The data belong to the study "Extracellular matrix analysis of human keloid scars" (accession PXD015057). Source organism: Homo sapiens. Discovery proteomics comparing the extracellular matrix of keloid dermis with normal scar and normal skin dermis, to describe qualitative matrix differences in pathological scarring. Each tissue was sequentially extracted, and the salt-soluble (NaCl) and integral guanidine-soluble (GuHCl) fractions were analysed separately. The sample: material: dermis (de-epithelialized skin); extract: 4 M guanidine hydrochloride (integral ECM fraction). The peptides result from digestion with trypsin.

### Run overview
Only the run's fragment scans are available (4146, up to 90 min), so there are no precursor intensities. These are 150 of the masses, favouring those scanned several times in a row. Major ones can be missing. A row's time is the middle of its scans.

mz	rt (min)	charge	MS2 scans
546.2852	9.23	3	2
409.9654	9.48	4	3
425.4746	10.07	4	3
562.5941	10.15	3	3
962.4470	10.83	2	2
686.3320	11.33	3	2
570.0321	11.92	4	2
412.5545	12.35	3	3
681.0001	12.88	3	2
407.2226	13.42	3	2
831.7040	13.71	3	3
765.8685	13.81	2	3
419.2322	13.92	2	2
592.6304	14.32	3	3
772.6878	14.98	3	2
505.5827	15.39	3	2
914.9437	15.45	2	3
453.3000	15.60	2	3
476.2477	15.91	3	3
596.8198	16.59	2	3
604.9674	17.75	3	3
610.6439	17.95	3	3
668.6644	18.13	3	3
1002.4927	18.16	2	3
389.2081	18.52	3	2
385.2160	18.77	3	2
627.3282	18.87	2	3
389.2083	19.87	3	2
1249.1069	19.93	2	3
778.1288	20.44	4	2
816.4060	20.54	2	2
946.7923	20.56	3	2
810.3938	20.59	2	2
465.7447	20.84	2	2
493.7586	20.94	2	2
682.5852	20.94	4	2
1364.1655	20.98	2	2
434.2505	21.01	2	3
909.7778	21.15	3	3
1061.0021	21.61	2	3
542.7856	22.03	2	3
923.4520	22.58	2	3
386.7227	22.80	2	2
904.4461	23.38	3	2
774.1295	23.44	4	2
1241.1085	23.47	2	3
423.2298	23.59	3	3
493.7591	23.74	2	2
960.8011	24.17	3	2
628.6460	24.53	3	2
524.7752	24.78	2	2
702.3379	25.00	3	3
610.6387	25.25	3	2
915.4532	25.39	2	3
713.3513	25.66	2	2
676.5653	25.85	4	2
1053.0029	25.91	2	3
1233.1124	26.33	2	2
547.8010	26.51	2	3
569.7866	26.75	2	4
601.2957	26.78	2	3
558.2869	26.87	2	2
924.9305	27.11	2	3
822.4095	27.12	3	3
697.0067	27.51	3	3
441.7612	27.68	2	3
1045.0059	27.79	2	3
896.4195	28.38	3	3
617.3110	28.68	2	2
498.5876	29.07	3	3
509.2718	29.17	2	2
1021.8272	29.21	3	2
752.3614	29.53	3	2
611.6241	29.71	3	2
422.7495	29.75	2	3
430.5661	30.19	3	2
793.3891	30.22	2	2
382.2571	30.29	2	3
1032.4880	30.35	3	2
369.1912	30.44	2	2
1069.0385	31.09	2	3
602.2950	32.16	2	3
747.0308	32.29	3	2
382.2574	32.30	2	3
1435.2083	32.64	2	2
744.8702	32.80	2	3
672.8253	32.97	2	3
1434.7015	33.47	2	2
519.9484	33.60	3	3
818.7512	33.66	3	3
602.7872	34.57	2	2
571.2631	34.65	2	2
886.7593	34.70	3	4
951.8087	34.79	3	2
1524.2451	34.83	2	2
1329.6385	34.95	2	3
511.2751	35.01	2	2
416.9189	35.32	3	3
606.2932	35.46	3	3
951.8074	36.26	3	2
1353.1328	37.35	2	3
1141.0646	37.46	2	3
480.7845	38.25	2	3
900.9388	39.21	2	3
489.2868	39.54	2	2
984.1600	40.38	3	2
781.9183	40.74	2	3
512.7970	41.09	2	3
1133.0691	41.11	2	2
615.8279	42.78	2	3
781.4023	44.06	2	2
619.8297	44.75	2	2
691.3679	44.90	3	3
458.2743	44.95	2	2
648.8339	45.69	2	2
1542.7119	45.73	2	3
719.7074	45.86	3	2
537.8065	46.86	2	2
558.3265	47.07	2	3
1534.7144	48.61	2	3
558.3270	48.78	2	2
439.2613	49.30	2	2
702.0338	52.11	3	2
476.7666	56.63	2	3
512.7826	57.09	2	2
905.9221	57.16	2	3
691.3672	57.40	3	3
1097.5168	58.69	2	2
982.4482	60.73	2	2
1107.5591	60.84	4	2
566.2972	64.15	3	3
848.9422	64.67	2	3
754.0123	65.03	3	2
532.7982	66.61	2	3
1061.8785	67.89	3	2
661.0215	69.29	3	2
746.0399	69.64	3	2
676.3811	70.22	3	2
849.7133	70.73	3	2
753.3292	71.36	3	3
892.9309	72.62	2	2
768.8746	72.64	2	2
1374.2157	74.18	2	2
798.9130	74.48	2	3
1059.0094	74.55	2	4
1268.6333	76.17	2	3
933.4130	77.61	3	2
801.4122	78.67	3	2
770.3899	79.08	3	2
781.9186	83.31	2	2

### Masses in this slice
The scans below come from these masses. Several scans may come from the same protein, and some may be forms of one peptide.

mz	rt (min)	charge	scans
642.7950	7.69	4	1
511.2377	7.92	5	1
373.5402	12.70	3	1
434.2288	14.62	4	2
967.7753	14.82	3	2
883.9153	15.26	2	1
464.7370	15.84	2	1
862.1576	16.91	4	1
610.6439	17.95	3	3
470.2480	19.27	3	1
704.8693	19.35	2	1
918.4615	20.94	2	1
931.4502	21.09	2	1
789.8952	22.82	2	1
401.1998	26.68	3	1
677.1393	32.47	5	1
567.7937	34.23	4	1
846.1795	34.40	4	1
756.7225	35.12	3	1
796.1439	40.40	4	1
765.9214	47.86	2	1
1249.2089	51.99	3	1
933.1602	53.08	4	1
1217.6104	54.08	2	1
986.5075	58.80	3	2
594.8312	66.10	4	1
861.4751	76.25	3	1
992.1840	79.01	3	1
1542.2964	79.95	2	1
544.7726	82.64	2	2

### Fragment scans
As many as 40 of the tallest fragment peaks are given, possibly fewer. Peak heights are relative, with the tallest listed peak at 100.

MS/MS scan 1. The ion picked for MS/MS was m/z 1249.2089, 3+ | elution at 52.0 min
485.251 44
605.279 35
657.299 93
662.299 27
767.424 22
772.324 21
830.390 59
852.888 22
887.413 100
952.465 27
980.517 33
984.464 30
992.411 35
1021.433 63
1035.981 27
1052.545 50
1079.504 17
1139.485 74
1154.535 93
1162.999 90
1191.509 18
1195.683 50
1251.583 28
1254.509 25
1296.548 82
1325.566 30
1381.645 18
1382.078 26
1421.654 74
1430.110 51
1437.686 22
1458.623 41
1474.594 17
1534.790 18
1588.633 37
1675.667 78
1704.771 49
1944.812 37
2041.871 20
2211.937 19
Interpretation: GPQGHQGPAGPP[Oxidation]GPP[Oxidation]GP[Oxidation]P[Oxidation]GPP[Oxidation]GVSGGGYDFGYDGDFYR
Confidence: moderate
Other contenders: none in contention
From: Collagen alpha-2(I) chain (COL1A2, P08123), if the peptide is right
Fragment matches: 887.413 -> b10 | 657.299 -> y5 | 1154.535 -> b13 | 1162.999 -> y22++ | 1296.548 -> y25++ | 1675.667 -> y15 | 1139.485 -> y9 | 1421.654 -> b16 | 1021.433 -> y19++ | 830.390 -> b9 | 1430.110 -> y28++ | 1704.771 -> b19 | 485.251 -> y3 | 1458.623 -> y29++ | 1588.633 -> y14 | 1944.812 -> y18 | 992.411 -> y8 | 605.279 -> b6 | 984.464 -> b11 | 1251.583 -> b14 | 662.299 -> b7 | 1035.981 -> b23++ | 1254.509 -> y10 | 852.888 -> b19++ | 772.324 -> y6 | 2041.871 -> y19 | 2211.937 -> y21 | 1191.509 -> y23++ | 1079.504 -> b24++ | 1474.594 -> y12

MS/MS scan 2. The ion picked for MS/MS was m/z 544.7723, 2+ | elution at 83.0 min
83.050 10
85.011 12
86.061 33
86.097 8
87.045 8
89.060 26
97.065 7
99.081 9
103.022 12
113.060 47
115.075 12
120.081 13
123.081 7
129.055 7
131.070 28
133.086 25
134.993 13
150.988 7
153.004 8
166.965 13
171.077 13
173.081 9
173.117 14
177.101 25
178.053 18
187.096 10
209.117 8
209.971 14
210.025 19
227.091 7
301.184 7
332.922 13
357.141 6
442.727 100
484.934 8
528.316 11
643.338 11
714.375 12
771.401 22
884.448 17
Interpretation: no peptide assigned

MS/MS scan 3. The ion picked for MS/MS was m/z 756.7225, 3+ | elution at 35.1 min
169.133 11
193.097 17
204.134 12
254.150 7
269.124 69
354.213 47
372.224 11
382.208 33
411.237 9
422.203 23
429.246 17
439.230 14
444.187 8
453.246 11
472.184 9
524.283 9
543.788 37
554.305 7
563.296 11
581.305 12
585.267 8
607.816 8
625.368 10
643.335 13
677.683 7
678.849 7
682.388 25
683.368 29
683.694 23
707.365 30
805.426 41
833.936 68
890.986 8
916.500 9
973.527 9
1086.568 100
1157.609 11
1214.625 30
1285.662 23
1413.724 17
Interpretation: GYPGNIGPVGAAGAP[Oxidation]GPHGPVGPAGK
Confidence: strong
Other contenders: none in contention
From: Collagen alpha-2(I) chain (COL1A2, P08123)
Fragment matches: 1086.568 -> y12 | 269.124 -> internal-PGN | 833.936 -> y20++ | 354.213 -> y4-H2O | 805.426 -> y19++ | 543.788 -> y12++ | 382.208 -> internal-PGNI | 707.365 -> y17++ | 1214.625 -> y14 | 682.388 -> y8 | 1285.662 -> y15 | 429.246 -> y5 | 193.097 -> a2 | 1413.724 -> y17 | 439.230 -> internal-PGNIG | 643.335 -> y15++ | 204.134 -> y2 | 372.224 -> y4 | 1157.609 -> y13 | 453.246 -> internal-PVGAAG | 625.368 -> y7 | 973.527 -> y11 | 916.500 -> y10 | 472.184 -> b5-NH3 | 607.816 -> y14++ | 585.267 -> b6-NH3 | 254.150 -> internal-GPV | 678.849 -> y16++

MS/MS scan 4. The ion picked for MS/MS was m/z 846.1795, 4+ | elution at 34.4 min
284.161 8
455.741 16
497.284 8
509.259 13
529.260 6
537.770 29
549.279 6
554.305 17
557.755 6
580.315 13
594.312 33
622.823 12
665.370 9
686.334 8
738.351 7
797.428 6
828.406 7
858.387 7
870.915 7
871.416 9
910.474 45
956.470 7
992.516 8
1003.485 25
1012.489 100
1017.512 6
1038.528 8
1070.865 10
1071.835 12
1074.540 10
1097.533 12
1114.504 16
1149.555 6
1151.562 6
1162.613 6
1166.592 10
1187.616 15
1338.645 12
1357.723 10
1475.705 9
Interpretation: GLP[Oxidation]GLKGHNGLQGLP[Oxidation]GIAGHHGDQGAP[Oxidation]GSVGPAGPR
Confidence: very weak
Other contenders: none in contention
From: Collagen alpha-2(I) chain (COL1A2, P08123), if the peptide is right
Fragment matches: 1012.489 -> y22++ | 910.474 -> y10 | 1003.485 -> y22-H2O++ | 554.305 -> y6 | 455.741 -> y10++ | 1338.645 -> y15 | 1097.533 -> y24++ | 1166.592 -> y13 | 1475.705 -> y16 | 871.416 -> y19++ iso1 | 1038.528 -> y12 | 284.161 -> b3 | 497.284 -> y5 | 870.915 -> y19++ | 738.351 -> y16++ | 549.279 -> internal-P[Oxidation]GIAGH | 797.428 -> y9

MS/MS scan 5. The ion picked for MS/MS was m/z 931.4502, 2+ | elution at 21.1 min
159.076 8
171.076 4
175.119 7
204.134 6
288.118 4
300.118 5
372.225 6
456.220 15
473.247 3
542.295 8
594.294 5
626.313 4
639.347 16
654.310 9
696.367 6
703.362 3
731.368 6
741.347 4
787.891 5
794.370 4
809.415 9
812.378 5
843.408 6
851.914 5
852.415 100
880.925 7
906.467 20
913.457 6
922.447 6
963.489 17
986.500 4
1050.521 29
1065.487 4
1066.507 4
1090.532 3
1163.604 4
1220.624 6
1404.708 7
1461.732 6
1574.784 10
Interpretation: TGP[Oxidation]P[Oxidation]GP[Oxidation]SGISGPP[Oxidation]GPP[Oxidation]GPAGK
Confidence: moderate
Other contenders: none in contention
From: Collagen alpha-2(I) chain (COL1A2, P08123), if the peptide is right
Fragment matches: 852.415 -> y19++ | 1050.521 -> y12 | 906.467 -> y10 | 963.489 -> y11 | 639.347 -> y7 | 809.415 -> y9 | 542.295 -> y6 | 159.076 -> b2 | 880.925 -> y20++ | 1220.624 -> y14 | 843.408 -> y19-H2O++ | 696.367 -> y8 | 372.225 -> y4 | 204.134 -> y2 | 922.447 -> precursor-H2O++ | 812.378 -> b9 | 794.370 -> b9-H2O | 1163.604 -> y13 | 171.076 -> internal-GP[Oxidation]

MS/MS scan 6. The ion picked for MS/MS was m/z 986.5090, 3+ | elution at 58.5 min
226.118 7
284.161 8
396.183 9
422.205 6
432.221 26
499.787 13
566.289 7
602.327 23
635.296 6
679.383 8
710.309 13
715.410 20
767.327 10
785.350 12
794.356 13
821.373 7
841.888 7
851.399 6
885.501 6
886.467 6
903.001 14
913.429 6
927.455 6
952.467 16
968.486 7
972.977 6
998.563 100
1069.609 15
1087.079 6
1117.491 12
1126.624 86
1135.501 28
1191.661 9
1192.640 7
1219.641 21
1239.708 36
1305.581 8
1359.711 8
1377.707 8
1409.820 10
Interpretation: GPSGEAGTAGPP[Oxidation]GTP[Oxidation]GPQGLLGAP[Oxidation]GILGLP[Oxidation]GSR
Confidence: very weak
Other contenders: none in contention
From: Collagen alpha-2(I) chain (COL1A2, P08123), if the peptide is right
Fragment matches: 998.563 -> y10 | 1126.624 -> y12 | 1239.708 -> y13 | 1135.501 -> b14-H2O | 432.221 -> y4 | 602.327 -> y6 | 715.410 -> y7 | 1069.609 -> y11 | 903.001 -> y19++ | 710.309 -> b9-H2O | 499.787 -> y10++ | 785.350 -> b10 | 767.327 -> b10-H2O | 1409.820 -> y15 | 284.161 -> internal-P[Oxidation]GI | 1305.581 -> b16-H2O | 1192.640 -> y26-H2O++ | 226.118 -> internal-PQ | 1087.079 -> y23++

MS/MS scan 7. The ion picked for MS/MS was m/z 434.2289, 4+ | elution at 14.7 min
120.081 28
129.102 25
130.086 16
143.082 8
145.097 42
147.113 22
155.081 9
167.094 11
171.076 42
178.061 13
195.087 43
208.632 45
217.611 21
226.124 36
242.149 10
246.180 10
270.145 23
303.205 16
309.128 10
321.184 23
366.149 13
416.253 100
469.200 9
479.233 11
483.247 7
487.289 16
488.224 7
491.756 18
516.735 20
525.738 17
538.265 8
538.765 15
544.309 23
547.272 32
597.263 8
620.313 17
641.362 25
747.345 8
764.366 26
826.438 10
Interpretation: none found

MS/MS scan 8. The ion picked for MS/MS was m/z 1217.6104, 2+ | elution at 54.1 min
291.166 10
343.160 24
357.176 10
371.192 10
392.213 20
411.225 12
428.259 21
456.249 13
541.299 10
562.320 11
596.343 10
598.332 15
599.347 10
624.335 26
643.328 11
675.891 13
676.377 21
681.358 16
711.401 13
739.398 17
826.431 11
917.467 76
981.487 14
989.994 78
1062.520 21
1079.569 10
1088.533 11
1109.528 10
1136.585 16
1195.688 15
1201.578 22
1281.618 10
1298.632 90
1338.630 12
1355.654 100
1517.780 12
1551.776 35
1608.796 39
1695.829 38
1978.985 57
Interpretation: unknown

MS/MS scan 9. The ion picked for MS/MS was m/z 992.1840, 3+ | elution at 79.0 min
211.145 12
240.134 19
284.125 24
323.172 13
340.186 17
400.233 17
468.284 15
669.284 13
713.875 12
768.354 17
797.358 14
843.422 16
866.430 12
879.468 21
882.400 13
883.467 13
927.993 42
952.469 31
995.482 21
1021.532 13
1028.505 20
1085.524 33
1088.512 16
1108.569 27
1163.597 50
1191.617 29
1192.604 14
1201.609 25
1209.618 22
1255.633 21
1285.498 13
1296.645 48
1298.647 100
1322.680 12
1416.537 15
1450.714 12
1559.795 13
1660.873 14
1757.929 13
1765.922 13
Interpretation: ESVTDHVNLITPLEKPLQN[Deamidated]FTLC[Carbamidomethyl]FR with an M+2 precursor
Confidence: weak
Other contenders: ESVTDHVNLITPLEKPLQNFTLC[Carbamidomethyl]FR with an M+3 precursor, very weak; ESVTDHVNLITPLEKPLQ[Deamidated]NFTLC[Carbamidomethyl]FR with an M+2 precursor, very weak
The 1 Da shift has two readings: isotope or deamidation.
From: Serum amyloid P-component (APCS, P02743)
Fragment matches for the leading candidate: 1296.645 -> y10 | 1108.569 -> b10 | 1209.618 -> b11 | 995.482 -> b9 | 340.186 -> internal-PLE | 768.354 -> b7 | 843.422 -> y6 | 468.284 -> internal-PLEK | 669.284 -> b6 | 882.400 -> b8

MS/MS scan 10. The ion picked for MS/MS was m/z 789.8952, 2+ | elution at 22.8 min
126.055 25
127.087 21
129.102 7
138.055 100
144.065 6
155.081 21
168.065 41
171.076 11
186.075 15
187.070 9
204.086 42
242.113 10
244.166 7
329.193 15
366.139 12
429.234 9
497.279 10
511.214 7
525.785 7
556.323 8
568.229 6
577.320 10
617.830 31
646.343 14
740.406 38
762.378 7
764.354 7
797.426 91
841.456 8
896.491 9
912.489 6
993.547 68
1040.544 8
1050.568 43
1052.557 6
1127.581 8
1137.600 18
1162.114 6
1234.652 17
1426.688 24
Interpretation: GETGPSGPVGP[Oxidation]AGAVGPR
Confidence: moderate
Other contenders: none in contention
From: Collagen alpha-2(I) chain (COL1A2, P08123), if the peptide is right
Fragment matches: 797.426 -> y9 | 993.547 -> y11 | 1050.568 -> y12 | 740.406 -> y8 | 617.830 -> y14++ | 127.087 -> internal-GP-CO | 155.081 -> internal-GP | 1137.600 -> y13 | 1234.652 -> y14 | 329.193 -> y3 | 646.343 -> y15++ | 171.076 -> internal-GP[Oxidation] | 242.113 -> internal-GPS | 497.279 -> y11++ | 896.491 -> y10 | 187.070 -> b2 | 556.323 -> y6 | 764.354 -> b9-H2O | 511.214 -> b6-H2O | 525.785 -> y12++ | 568.229 -> b7-H2O

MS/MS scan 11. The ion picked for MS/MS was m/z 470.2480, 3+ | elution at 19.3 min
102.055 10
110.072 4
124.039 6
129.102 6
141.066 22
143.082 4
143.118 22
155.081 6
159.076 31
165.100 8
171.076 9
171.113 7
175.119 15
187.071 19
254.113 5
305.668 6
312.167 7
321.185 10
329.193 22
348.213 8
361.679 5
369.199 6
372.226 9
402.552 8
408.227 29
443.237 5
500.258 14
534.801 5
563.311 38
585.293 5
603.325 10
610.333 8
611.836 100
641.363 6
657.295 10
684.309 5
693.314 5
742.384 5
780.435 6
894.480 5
Interpretation: GEPGLRGEIGNPGR
Confidence: very strong
Other contenders: none in contention
From: Collagen alpha-2(I) chain (COL1A2, P08123)
Fragment matches: 611.836 -> y12++ | 563.311 -> y11++ | 159.076 -> a2 | 408.227 -> y12+++ | 329.193 -> y3 | 143.118 -> internal-GL-CO | 187.071 -> b2 | 175.119 -> y1 | 500.258 -> y5 | 102.055 -> imm. E | 603.325 -> y12-NH3++ | 610.333 -> b6 | 165.100 -> y3++ | 171.113 -> internal-GL | 312.167 -> y3-NH3 | 155.081 -> internal-PG | 305.668 -> b6++ | 534.801 -> y10++ | 742.384 -> y7 | 443.237 -> y4

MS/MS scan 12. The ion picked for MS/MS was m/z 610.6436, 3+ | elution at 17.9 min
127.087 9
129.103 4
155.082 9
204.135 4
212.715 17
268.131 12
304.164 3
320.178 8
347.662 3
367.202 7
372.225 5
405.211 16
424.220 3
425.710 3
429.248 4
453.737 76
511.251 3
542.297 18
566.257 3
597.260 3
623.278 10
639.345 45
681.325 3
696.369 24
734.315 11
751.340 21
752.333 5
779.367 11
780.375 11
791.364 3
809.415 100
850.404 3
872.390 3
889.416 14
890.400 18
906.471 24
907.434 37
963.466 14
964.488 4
Interpretation: TGPP[Oxidation]GPSGISGPP[Oxidation]GPP[Oxidation]GPAGK
Confidence: very weak
Other contenders: none in contention
From: Collagen alpha-2(I) chain (COL1A2, P08123), if the peptide is right
Fragment matches: 809.415 -> y9 | 453.737 -> y10++ | 639.345 -> y7 | 906.471 -> y10 | 696.369 -> y8 | 542.297 -> y6 | 405.211 -> y9++ | 268.131 -> internal-GPP[Oxidation] | 155.082 -> internal-GP | 127.087 -> internal-GP-CO | 320.178 -> y7++ | 372.225 -> y4 | 204.135 -> y2 | 129.103 -> y1-H2O | 429.248 -> y5

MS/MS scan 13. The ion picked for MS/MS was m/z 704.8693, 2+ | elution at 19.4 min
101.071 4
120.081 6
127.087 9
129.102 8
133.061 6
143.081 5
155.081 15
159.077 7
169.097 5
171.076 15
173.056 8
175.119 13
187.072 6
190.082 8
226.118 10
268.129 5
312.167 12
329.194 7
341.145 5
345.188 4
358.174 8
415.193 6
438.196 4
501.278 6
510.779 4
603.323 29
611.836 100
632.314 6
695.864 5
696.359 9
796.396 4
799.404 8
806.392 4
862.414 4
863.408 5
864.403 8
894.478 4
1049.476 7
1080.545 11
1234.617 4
The same neutral mass as scan 11, in a different charge state and at about the same time. Recurring here: scan 11's b2, y1, y3 and y12++.
Interpretation: GEPGLRGEIGNPGR
Confidence: strong
Other contenders: none in contention
From: Collagen alpha-2(I) chain (COL1A2, P08123)
Fragment matches: 611.836 -> y12++ | 603.323 -> y12-NH3++ | 155.081 -> internal-PG | 175.119 -> y1 | 312.167 -> y3-NH3 | 1080.545 -> b11 | 696.359 -> precursor-NH3++ | 127.087 -> internal-PG-CO | 799.404 -> y8 | 159.077 -> a2 | 329.194 -> y3 | 187.072 -> b2 | 695.864 -> precursor-H2O++ | 341.145 -> b4 | 1234.617 -> b13 | 796.396 -> b8

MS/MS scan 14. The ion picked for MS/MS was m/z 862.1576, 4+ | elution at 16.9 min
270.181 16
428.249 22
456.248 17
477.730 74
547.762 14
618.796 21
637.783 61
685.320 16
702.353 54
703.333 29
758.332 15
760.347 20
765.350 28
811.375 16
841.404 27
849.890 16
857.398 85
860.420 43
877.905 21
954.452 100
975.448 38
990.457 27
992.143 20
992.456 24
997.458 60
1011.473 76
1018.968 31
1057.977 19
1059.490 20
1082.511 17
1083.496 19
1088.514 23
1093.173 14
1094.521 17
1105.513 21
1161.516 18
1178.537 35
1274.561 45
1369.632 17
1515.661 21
Interpretation: GLVGEP[Oxidation]GPAGSKGESGNKGEP[Oxidation]GSAGPQGPPGPSGEEGK
Confidence: very weak
Other contenders: none in contention
From: Collagen alpha-2(I) chain (COL1A2, P08123), if the peptide is right
Fragment matches: 954.452 -> y10 | 857.398 -> y9 | 1011.473 -> y11 | 477.730 -> y10++ | 997.458 -> y33+++ | 428.249 -> a5 | 1105.513 -> b25++ | 618.796 -> y13++ | 1059.490 -> y35+++ | 760.347 -> y8 | 456.248 -> b5 | 685.320 -> y7-H2O | 811.375 -> y18++ | 270.181 -> b3

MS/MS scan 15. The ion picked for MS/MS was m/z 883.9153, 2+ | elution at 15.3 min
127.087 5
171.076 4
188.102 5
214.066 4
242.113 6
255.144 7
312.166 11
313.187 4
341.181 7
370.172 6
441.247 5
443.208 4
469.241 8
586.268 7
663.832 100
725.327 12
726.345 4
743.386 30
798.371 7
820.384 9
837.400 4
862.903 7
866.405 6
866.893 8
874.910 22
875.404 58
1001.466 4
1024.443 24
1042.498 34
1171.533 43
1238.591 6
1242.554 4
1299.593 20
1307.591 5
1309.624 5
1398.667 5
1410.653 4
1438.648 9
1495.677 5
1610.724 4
Interpretation: GPNGDAGRP[Oxidation]GEP[Oxidation]GLMGPR
Confidence: weak
Other contenders: none in contention
From: Collagen alpha-2(I) chain (COL1A2, P08123), if the peptide is right
Fragment matches: 663.832 -> y13++ | 875.404 -> precursor-NH3++ | 1042.498 -> y10 | 743.386 -> y7 | 1024.443 -> b11 | 874.910 -> precursor-H2O++ | 725.327 -> b8 | 312.166 -> y3-NH3 | 1438.648 -> b15 | 255.144 -> y2-NH3 | 798.371 -> y16-NH3++ | 1238.591 -> y12-NH3 | 1309.624 -> y13-NH3 | 127.087 -> a2 | 1495.677 -> b16 | 1307.591 -> b14 | 171.076 -> internal-P[Oxidation]G | 443.208 -> y4-NH3

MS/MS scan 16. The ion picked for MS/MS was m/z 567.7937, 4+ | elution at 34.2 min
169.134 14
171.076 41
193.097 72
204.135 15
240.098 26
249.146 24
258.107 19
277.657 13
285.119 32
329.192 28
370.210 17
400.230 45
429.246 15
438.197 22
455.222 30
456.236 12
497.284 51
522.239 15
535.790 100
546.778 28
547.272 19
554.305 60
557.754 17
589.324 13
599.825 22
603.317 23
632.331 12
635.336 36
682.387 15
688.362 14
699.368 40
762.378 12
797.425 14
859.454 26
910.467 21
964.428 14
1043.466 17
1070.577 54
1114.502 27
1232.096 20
Interpretation: GYP[Oxidation]GNIGPVGAAGAPGPHGPVGPAGK
Confidence: very weak
Other contenders: none in contention
From: Collagen alpha-2(I) chain (COL1A2, P08123), if the peptide is right
Fragment matches: 535.790 -> y12++ | 193.097 -> a2 | 1070.577 -> y12 | 699.368 -> y17++ | 635.336 -> y15++ | 285.119 -> internal-P[Oxidation]GN | 455.222 -> internal-P[Oxidation]GNIG | 599.825 -> y14++ | 682.387 -> y8 | 204.135 -> y2 | 429.246 -> y5 | 797.425 -> y19++

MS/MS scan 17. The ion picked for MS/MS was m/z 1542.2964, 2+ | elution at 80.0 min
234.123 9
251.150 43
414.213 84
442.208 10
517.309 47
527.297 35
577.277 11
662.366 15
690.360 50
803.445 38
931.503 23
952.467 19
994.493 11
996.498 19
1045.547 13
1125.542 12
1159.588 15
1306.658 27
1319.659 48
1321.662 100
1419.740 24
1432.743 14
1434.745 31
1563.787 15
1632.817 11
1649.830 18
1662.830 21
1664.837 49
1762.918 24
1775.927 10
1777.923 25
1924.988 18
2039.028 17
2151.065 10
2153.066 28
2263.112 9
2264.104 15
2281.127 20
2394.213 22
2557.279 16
Interpretation: IHYLYLQNNFITELPVESFQN[Deamidated]ATGLR with an M+2 precursor
Confidence: strong
Other contenders: none in contention
From: Prolargin (PRELP, P51888)
Fragment matches: 414.213 -> b3 | 690.360 -> b5 | 1319.659 -> y12 | 517.309 -> y5 | 251.150 -> b2 | 803.445 -> b6 | 527.297 -> b4 | 1306.658 -> b10 | 1762.918 -> b14 | 1419.740 -> b11 | 931.503 -> b7 | 1662.830 -> y15 | 1649.830 -> b13 | 662.366 -> a5 | 1159.588 -> b9 | 1432.743 -> y13 | 1045.547 -> b8 | 994.493 -> y9 | 1632.817 -> b13-NH3 | 577.277 -> internal-HYLY | 1775.927 -> y16 | 2151.065 -> y19

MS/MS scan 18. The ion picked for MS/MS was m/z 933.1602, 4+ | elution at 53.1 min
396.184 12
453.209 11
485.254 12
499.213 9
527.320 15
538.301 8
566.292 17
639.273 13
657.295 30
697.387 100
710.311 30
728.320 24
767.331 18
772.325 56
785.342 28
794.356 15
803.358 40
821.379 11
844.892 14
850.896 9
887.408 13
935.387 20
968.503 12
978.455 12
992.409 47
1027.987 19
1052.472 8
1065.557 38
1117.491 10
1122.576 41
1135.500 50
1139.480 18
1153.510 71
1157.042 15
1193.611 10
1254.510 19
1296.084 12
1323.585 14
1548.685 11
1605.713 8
Interpretation: GPQGHQGPAGP[Oxidation]P[Oxidation]GPPGPP[Oxidation]GPP[Oxidation]GVSGGGYDFGYDGDFYR
Confidence: very weak
Other contenders: GPQGHQGPAGPP[Oxidation]GP[Oxidation]PGPP[Oxidation]GPP[Oxidation]GVSGGGYDFGYDGDFYR, very weak; GPQGHQGPAGPPGP[Oxidation]P[Oxidation]GPP[Oxidation]GPP[Oxidation]GVSGGGYDFGYDGDFYR, very weak; GPQGHQGPAGP[Oxidation]PGPP[Oxidation]GPP[Oxidation]GPP[Oxidation]GVSGGGYDFGYDGDFYR, very weak
The doubt is over which residue is modified.
From: Collagen alpha-2(I) chain (COL1A2, P08123), if the peptide is right
Fragment matches for the leading candidate: 1153.510 -> b13-NH3 | 772.325 -> y6 | 992.409 -> y8 | 657.295 -> y5 | 935.387 -> y7 | 1027.987 -> b23++ | 1254.510 -> y10 | 1139.480 -> y9 | 1157.042 -> b27++ | 844.892 -> b19++ | 887.408 -> b10 | 978.455 -> b22++ | 485.254 -> y3 | 1296.084 -> b29++

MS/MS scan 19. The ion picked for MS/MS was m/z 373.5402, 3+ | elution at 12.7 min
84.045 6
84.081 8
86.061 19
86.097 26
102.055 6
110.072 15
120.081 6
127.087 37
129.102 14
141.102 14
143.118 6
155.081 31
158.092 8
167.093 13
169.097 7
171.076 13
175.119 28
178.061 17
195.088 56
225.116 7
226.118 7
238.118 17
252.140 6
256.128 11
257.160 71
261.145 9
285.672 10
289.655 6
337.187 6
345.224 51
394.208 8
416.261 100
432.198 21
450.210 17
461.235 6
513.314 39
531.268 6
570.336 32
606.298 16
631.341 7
Interpretation: GHPGTVGPAGIR
Confidence: very strong
Other contenders: none in contention
From: Collagen alpha-2(I) chain (COL1A2, P08123)
Fragment matches: 416.261 -> y4 | 257.160 -> y5++ | 195.088 -> b2 | 345.224 -> y3 | 513.314 -> y5 | 127.087 -> internal-PG-CO | 570.336 -> y6 | 155.081 -> internal-PG | 175.119 -> y1 | 86.097 -> imm. L/I | 432.198 -> b5-H2O | 238.118 -> internal-PGT-H2O | 450.210 -> b5 | 606.298 -> b7 | 110.072 -> imm. H | 141.102 -> internal-PA-CO | 167.093 -> a2 | 256.128 -> internal-PGT | 285.672 -> y6++ | 158.092 -> y1-NH3 | 226.118 -> internal-GPA | 169.097 -> internal-PA | 531.268 -> b6-H2O

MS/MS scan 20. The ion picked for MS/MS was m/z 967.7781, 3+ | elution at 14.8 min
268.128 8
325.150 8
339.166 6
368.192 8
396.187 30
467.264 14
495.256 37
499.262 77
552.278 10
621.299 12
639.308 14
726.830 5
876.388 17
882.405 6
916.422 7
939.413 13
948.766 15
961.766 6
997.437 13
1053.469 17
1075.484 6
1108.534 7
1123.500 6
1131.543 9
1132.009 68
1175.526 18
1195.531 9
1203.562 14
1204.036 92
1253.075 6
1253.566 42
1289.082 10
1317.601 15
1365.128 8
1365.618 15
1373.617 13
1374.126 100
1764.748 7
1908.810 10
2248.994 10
Interpretation: GPP[Oxidation]GAVGSP[Oxidation]GVNGAP[Oxidation]GEAGRDGNPGNDGPP[Oxidation]GR
Confidence: very weak
Other contenders: none in contention
From: Collagen alpha-2(I) chain (COL1A2, P08123), if the peptide is right
Fragment matches: 1374.126 -> y30++ | 1204.036 -> y26++ | 499.262 -> y5 | 1132.009 -> y24++ | 1253.566 -> y27++ | 495.256 -> b6 | 396.187 -> b5 | 1175.526 -> y25++ | 876.388 -> y18++ | 1053.469 -> y11 | 1317.601 -> y29++ | 948.766 -> y31+++ | 1365.618 -> y30-NH3++ | 639.308 -> b8 | 467.264 -> a6 | 997.437 -> y21++ | 621.299 -> b8-H2O | 552.278 -> b7 | 1289.082 -> y28++ | 1195.531 -> y26-NH3++ | 268.128 -> b3 | 368.192 -> a5 | 325.150 -> b4 | 916.422 -> b21-NH3++ | 1123.500 -> y24-NH3++ | 882.405 -> y9 | 339.166 -> internal-PP[Oxidation]GA | 1075.484 -> y23++ | 961.766 -> precursor-H2O+++ | 726.830 -> y15++

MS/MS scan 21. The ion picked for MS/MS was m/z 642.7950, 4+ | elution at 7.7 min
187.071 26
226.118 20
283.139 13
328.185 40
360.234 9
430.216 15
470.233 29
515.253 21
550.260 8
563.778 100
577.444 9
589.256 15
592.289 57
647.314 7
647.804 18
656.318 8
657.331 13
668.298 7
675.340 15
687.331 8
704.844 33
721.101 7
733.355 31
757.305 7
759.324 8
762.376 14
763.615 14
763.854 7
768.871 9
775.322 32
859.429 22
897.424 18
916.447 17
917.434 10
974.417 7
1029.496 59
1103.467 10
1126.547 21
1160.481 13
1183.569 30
Interpretation: unassigned

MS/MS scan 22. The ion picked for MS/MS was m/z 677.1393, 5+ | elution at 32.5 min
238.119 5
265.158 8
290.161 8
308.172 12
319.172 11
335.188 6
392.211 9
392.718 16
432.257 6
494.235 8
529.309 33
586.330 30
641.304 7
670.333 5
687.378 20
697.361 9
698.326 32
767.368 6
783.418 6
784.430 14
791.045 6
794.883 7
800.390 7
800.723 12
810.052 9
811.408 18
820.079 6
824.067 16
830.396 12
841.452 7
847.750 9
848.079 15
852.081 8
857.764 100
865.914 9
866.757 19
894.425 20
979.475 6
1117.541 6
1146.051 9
Interpretation: GLHGEFGLP[Oxidation]GPAGPRGERGPP[Oxidation]GESGAAGPTGPIGSR
Confidence: very weak
Other contenders: none in contention
From: Collagen alpha-2(I) chain (COL1A2, P08123), if the peptide is right
Fragment matches: 857.764 -> y28+++ | 529.309 -> y5 | 698.326 -> b7 | 586.330 -> y6 | 687.378 -> y7 | 866.757 -> b28+++ | 811.408 -> b8 | 824.067 -> b26+++ | 392.718 -> y8++ | 848.079 -> b27+++ iso1 | 784.430 -> y8 | 308.172 -> b3 | 800.723 -> b25+++ iso1 | 319.172 -> y3 | 847.750 -> b27+++ | 265.158 -> y5++ | 494.235 -> b5 | 290.161 -> b3-H2O | 841.452 -> y9 | 800.390 -> b25+++ | 641.304 -> b6 | 432.257 -> y4 | 783.418 -> a8 | 820.079 -> y27+++ | 335.188 -> y7-H2O++ | 670.333 -> a7

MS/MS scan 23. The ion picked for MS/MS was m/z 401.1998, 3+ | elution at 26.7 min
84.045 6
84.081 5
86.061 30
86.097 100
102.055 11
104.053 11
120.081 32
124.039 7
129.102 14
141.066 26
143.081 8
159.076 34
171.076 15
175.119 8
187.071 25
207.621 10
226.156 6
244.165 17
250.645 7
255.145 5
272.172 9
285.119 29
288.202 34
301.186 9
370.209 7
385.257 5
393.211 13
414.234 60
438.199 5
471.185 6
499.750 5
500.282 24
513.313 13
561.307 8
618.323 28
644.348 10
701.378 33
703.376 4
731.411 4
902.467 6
Interpretation: GEP[Oxidation]GNIGFP[Oxidation]GPK
Confidence: strong
Other contenders: none in contention
From: Collagen alpha-2(I) chain (COL1A2, P08123)
Fragment matches: 86.097 -> imm. L/I | 414.234 -> y4 | 159.076 -> a2 | 120.081 -> imm. F | 285.119 -> internal-P[Oxidation]GN | 618.323 -> y6 | 187.071 -> b2 | 244.165 -> y2 | 171.076 -> internal-P[Oxidation]G | 129.102 -> y1-H2O | 102.055 -> imm. E | 207.621 -> y4++ | 301.186 -> y3 | 561.307 -> y5 | 143.081 -> internal-P[Oxidation]G-CO | 471.185 -> b5 | 84.045 -> imm. E-H2O | 226.156 -> y2-H2O | 902.467 -> y9 | 84.081 -> imm. K-NH3 | 499.750 -> y10-NH3++ | 731.411 -> y7

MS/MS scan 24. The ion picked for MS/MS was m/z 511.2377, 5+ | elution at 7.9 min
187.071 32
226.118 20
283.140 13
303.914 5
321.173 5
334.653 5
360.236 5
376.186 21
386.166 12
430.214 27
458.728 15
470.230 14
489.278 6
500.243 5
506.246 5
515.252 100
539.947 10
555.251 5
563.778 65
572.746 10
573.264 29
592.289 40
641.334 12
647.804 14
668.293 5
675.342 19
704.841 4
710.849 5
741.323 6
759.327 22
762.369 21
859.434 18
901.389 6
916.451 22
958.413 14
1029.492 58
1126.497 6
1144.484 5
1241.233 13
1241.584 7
Interpretation: GESGNKGEP[Oxidation]GSAGPQGPP[Oxidation]GPSGEEGKR
Confidence: moderate
Other contenders: none in contention
From: Collagen alpha-2(I) chain (COL1A2, P08123), if the peptide is right
Fragment matches: 515.252 -> y10++ | 563.778 -> y11++ | 1029.492 -> y10 | 592.289 -> y12++ | 187.071 -> b2 | 573.264 -> b6 | 430.214 -> y8++ | 759.327 -> b8 | 916.451 -> y9 | 376.186 -> y11+++ | 762.369 -> y7 | 226.118 -> internal-PQ | 675.342 -> y6 | 859.434 -> y8 | 458.728 -> y9++ | 647.804 -> y13-NH3++ | 470.230 -> y14+++ | 283.140 -> internal-GPQ | 386.166 -> internal-P[Oxidation]GSAG | 572.746 -> b13++ | 741.323 -> b8-H2O | 489.278 -> y4 | 360.236 -> y3 | 506.246 -> y10-H2O++ | 1144.484 -> b13 | 555.251 -> b6-H2O | 704.841 -> y14++

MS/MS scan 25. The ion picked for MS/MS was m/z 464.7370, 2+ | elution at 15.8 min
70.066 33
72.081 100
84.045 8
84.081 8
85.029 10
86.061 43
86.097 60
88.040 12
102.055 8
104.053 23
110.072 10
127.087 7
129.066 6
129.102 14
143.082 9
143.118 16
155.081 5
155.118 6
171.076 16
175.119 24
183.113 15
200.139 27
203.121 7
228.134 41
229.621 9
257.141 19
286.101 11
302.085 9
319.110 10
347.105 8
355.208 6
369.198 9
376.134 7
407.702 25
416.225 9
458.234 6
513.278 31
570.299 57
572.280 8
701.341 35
Interpretation: AGVMGPPGSR
Confidence: very strong
Other contenders: none in contention
From: Collagen alpha-2(I) chain (COL1A2, P08123)
Fragment matches: 72.081 -> imm. V | 570.299 -> y6 | 228.134 -> b3 | 701.341 -> y7 | 70.066 -> imm. P | 513.278 -> y5 | 200.139 -> a3 | 175.119 -> y1 | 104.053 -> imm. M | 257.141 -> y5++ | 416.225 -> y4 | 127.087 -> internal-GP-CO | 129.066 -> b2 | 155.081 -> internal-GP

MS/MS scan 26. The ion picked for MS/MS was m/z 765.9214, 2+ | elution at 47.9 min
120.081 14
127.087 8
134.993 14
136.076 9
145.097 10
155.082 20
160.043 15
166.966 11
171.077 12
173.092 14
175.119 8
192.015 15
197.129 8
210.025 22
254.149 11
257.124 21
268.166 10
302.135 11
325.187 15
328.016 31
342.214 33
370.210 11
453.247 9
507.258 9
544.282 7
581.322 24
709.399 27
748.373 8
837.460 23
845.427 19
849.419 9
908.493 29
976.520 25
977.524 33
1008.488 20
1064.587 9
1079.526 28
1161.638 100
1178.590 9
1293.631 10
Interpretation: GAAGLPGVAGAPGLP[Oxidation]GPR
Confidence: very weak
Other contenders: GAAGLPGVAGAP[Oxidation]GLPGPR, very weak
The doubt is over which residue is modified.
From: Collagen alpha-2(I) chain (COL1A2, P08123), if the peptide is right
Fragment matches for the leading candidate: 1161.638 -> y13 | 342.214 -> a5 | 908.493 -> y10 | 709.399 -> y7 | 976.520 -> b13 | 581.322 -> y13++ | 837.460 -> y9 | 257.124 -> b4 | 325.187 -> internal-GLPG | 254.149 -> internal-PGV | 370.210 -> b5 | 268.166 -> internal-GLP | 453.247 -> internal-PGVAGA | 1064.587 -> y12 | 175.119 -> y1

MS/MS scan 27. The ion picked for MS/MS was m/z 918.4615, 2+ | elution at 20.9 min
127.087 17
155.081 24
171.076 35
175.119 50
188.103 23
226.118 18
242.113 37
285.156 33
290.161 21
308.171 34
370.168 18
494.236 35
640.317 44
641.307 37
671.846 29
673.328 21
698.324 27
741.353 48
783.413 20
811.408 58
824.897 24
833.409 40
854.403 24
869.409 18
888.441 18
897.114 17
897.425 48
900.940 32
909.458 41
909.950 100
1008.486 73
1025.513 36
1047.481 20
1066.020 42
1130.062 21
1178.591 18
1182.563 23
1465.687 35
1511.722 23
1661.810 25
Interpretation: GLHGEFGLP[Oxidation]GPAGP[Oxidation]RGER
Confidence: very weak
Other contenders: GLHGEFGLP[Oxidation]GP[Oxidation]AGPRGER, very weak; GLHGEFGLPGP[Oxidation]AGP[Oxidation]RGER, very weak
The doubt is over which residue is modified.
From: Collagen alpha-2(I) chain (COL1A2, P08123), if the peptide is right
Fragment matches for the leading candidate: 909.950 -> precursor-NH3++ | 1008.486 -> y10-NH3 | 811.408 -> b8 | 175.119 -> y1 | 909.458 -> precursor-H2O++ | 833.409 -> y16++ | 641.307 -> b6 | 242.113 -> internal-AGP[Oxidation] | 1025.513 -> y10 | 494.236 -> b5 | 171.076 -> internal-P[Oxidation]G | 308.171 -> b3 | 671.846 -> y13++ | 698.324 -> b7 | 1661.810 -> b17 | 155.081 -> internal-GP | 824.897 -> y16-NH3++ | 1511.722 -> y15-NH3 | 290.161 -> b3-H2O | 783.413 -> a8 | 226.118 -> internal-GPA | 1178.591 -> y12-NH3 | 127.087 -> internal-GP-CO

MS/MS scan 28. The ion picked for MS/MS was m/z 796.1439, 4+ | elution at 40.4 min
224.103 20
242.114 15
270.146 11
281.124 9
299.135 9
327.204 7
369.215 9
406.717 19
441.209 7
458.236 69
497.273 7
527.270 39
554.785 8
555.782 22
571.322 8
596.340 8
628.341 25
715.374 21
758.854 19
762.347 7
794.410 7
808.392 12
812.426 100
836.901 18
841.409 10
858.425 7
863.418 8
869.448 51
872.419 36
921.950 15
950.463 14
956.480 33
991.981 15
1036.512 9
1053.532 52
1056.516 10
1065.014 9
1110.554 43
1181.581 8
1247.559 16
Interpretation: GPSGPPGPDGNKGEP[Oxidation]GVVGAVGTAGPSGPSGLPGER
Confidence: moderate
Other contenders: none in contention
From: Collagen alpha-2(I) chain (COL1A2, P08123), if the peptide is right
Fragment matches: 812.426 -> y8 | 458.236 -> y4 | 1053.532 -> y11 | 869.448 -> y9 | 1110.554 -> y12 | 527.270 -> y11++ | 872.419 -> b20++ | 956.480 -> y10 | 628.341 -> y6 | 555.782 -> y12++ | 715.374 -> y7 | 224.103 -> b3-H2O | 758.854 -> b17++ | 406.717 -> y8++ | 836.901 -> b19++ | 1247.559 -> b14 | 921.950 -> b21++ | 242.114 -> b3 | 991.981 -> b23-H2O++ | 950.463 -> b22++ | 808.392 -> b18++ | 270.146 -> internal-P[Oxidation]GV | 299.135 -> b4 | 281.124 -> b4-H2O | 369.215 -> internal-P[Oxidation]GVV | 1065.014 -> b25++ | 1036.512 -> b24++ | 1181.581 -> y13 | 863.418 -> b20-H2O++ | 571.322 -> y5 | 441.209 -> y4-NH3 | 497.273 -> internal-P[Oxidation]GVVGA | 327.204 -> internal-VVGA | 794.410 -> y8-H2O | 762.347 -> b9

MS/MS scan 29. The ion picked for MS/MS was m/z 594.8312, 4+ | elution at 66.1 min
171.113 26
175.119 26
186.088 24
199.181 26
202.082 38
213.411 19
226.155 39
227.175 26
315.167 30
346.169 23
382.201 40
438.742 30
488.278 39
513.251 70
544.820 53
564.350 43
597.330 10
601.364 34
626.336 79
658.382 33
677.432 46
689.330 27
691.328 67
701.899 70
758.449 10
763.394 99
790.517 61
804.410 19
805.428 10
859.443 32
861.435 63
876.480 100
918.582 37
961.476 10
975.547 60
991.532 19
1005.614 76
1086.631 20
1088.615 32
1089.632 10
Interpretation: GLPKNSFN[Deamidated]ISNLLVLHLSHNR with an M+2 precursor
Confidence: weak
Other contenders: GLPKN[Deamidated]SFNISNLLVLHLSHNR with an M+2 precursor, very weak
From: Prolargin (PRELP, P51888)
Fragment matches for the leading candidate: 876.480 -> y7 | 763.394 -> y6 | 626.336 -> y5 | 701.899 -> y12++ | 513.251 -> y4 | 975.547 -> y8 | 544.820 -> y9++ | 382.201 -> y6++ | 226.155 -> internal-PK | 488.278 -> y8++ | 202.082 -> internal-NS | 601.364 -> y10++ | 658.382 -> y11++ | 438.742 -> y7++ | 315.167 -> internal-ISN | 227.175 -> internal-LL | 199.181 -> internal-LL-CO | 171.113 -> b2 | 175.119 -> y1 | 597.330 -> b6

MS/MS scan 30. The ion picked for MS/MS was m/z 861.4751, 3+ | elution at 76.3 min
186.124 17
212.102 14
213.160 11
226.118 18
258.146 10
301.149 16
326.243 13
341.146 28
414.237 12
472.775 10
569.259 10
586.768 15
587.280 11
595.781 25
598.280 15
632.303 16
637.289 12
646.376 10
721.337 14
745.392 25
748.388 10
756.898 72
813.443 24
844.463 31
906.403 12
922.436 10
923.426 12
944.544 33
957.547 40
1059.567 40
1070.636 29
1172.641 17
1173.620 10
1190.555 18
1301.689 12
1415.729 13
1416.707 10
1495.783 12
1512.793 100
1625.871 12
Interpretation: GKDLSMIVLLPNEIDGLQKLEEK
Confidence: very strong
Other contenders: none in contention
From: Serpin B3 (SERPINB3, P29508) (or a close relative)
Fragment matches: 1512.793 -> y13 | 756.898 -> y13++ | 1059.567 -> y9 | 957.547 -> b9 | 944.544 -> y8 | 844.463 -> b8 | 1070.636 -> b10 | 341.146 -> internal-PNE | 745.392 -> b7 | 813.443 -> y14++ | 1172.641 -> y10 | 186.124 -> b2 | 301.149 -> b3 | 632.303 -> b6 | 212.102 -> internal-PN | 326.243 -> internal-IVL | 1415.729 -> y12 | 1495.783 -> y13-NH3 | 1301.689 -> y11 | 414.237 -> b4 | 1625.871 -> y14 | 213.160 -> internal-IV | 472.775 -> y8++ | 748.388 -> y13-NH3++ | 258.146 -> y2-H2O | 646.376 -> y5 | 569.259 -> internal-PNEID

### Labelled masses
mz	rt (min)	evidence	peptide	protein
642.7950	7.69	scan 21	unknown	-
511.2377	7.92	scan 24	GESGNKGEP[Oxidation]GSAGPQGPP[Oxidation]GPSGEEGKR (uncertain)	COL1A2, if the peptide is right
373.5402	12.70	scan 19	GHPGTVGPAGIR	COL1A2
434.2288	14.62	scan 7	unknown	-
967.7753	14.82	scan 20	GPP[Oxidation]GAVGSP[Oxidation]GVNGAP[Oxidation]GEAGRDGNPGNDGPP[Oxidation]GR (only a guess)	COL1A2, if the peptide is right
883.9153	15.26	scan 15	GPNGDAGRP[Oxidation]GEP[Oxidation]GLMGPR (only a guess)	COL1A2, if the peptide is right
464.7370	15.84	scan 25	AGVMGPPGSR	COL1A2
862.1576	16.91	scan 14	GLVGEP[Oxidation]GPAGSKGESGNKGEP[Oxidation]GSAGPQGPPGPSGEEGK (only a guess)	COL1A2, if the peptide is right
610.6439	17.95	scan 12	TGPP[Oxidation]GPSGISGPP[Oxidation]GPP[Oxidation]GPAGK (only a guess)	COL1A2, if the peptide is right
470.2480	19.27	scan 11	GEPGLRGEIGNPGR	COL1A2
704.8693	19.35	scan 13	GEPGLRGEIGNPGR	COL1A2
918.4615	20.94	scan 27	GLHGEFGLP[Oxidation]GPAGP[Oxidation]RGER (only a guess)	COL1A2, if the peptide is right
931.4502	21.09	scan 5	TGP[Oxidation]P[Oxidation]GP[Oxidation]SGISGPP[Oxidation]GPP[Oxidation]GPAGK (uncertain)	COL1A2, if the peptide is right
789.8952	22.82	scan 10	GETGPSGPVGP[Oxidation]AGAVGPR (uncertain)	COL1A2, if the peptide is right
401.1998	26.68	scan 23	GEP[Oxidation]GNIGFP[Oxidation]GPK	COL1A2
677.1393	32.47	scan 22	GLHGEFGLP[Oxidation]GPAGPRGERGPP[Oxidation]GESGAAGPTGPIGSR (only a guess)	COL1A2, if the peptide is right
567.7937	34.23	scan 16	GYP[Oxidation]GNIGPVGAAGAPGPHGPVGPAGK (only a guess)	COL1A2, if the peptide is right
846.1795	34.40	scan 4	GLP[Oxidation]GLKGHNGLQGLP[Oxidation]GIAGHHGDQGAP[Oxidation]GSVGPAGPR (only a guess)	COL1A2, if the peptide is right
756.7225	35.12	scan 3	GYPGNIGPVGAAGAP[Oxidation]GPHGPVGPAGK	COL1A2
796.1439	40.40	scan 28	GPSGPPGPDGNKGEP[Oxidation]GVVGAVGTAGPSGPSGLPGER (uncertain)	COL1A2, if the peptide is right
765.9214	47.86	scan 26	GAAGLPGVAGAPGLP[Oxidation]GPR (only a guess)	COL1A2, if the peptide is right
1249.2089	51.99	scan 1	GPQGHQGPAGPP[Oxidation]GPP[Oxidation]GP[Oxidation]P[Oxidation]GPP[Oxidation]GVSGGGYDFGYDGDFYR (uncertain)	COL1A2, if the peptide is right
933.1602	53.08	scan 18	GPQGHQGPAGP[Oxidation]P[Oxidation]GPPGPP[Oxidation]GPP[Oxidation]GVSGGGYDFGYDGDFYR (only a guess)	COL1A2, if the peptide is right
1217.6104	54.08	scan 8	unknown	-
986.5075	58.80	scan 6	GPSGEAGTAGPP[Oxidation]GTP[Oxidation]GPQGLLGAP[Oxidation]GILGLP[Oxidation]GSR (only a guess)	COL1A2, if the peptide is right
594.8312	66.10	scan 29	GLPKNSFN[Deamidated]ISNLLVLHLSHNR with an M+2 precursor (uncertain)	PRELP
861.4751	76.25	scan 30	GKDLSMIVLLPNEIDGLQKLEEK	SERPINB3 (or a close relative)
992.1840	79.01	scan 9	ESVTDHVNLITPLEKPLQN[Deamidated]FTLC[Carbamidomethyl]FR with an M+2 precursor (uncertain)	APCS
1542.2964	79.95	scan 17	IHYLYLQNNFITELPVESFQN[Deamidated]ATGLR with an M+2 precursor	PRELP
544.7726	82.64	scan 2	unknown	-

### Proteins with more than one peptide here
- Scans 3, 11, 13, 19, 23 and 25: 5 peptides of Collagen alpha-2(I) chain (COL1A2, P08123). These scans cover residues 414-423, 487-498, 658-671, 949-974 and 1069-1080 of its 1366 residues. Scans 1, 4, 5, 6, 10, 12, 14, 15, 16, 18, 20, 22, 24, 26, 27 and 28 may belong here too.
- Scans 17 and 29: 2 peptides of Prolargin (PRELP, P51888). These scans cover residues 104-129 and 282-302 of its 382 residues.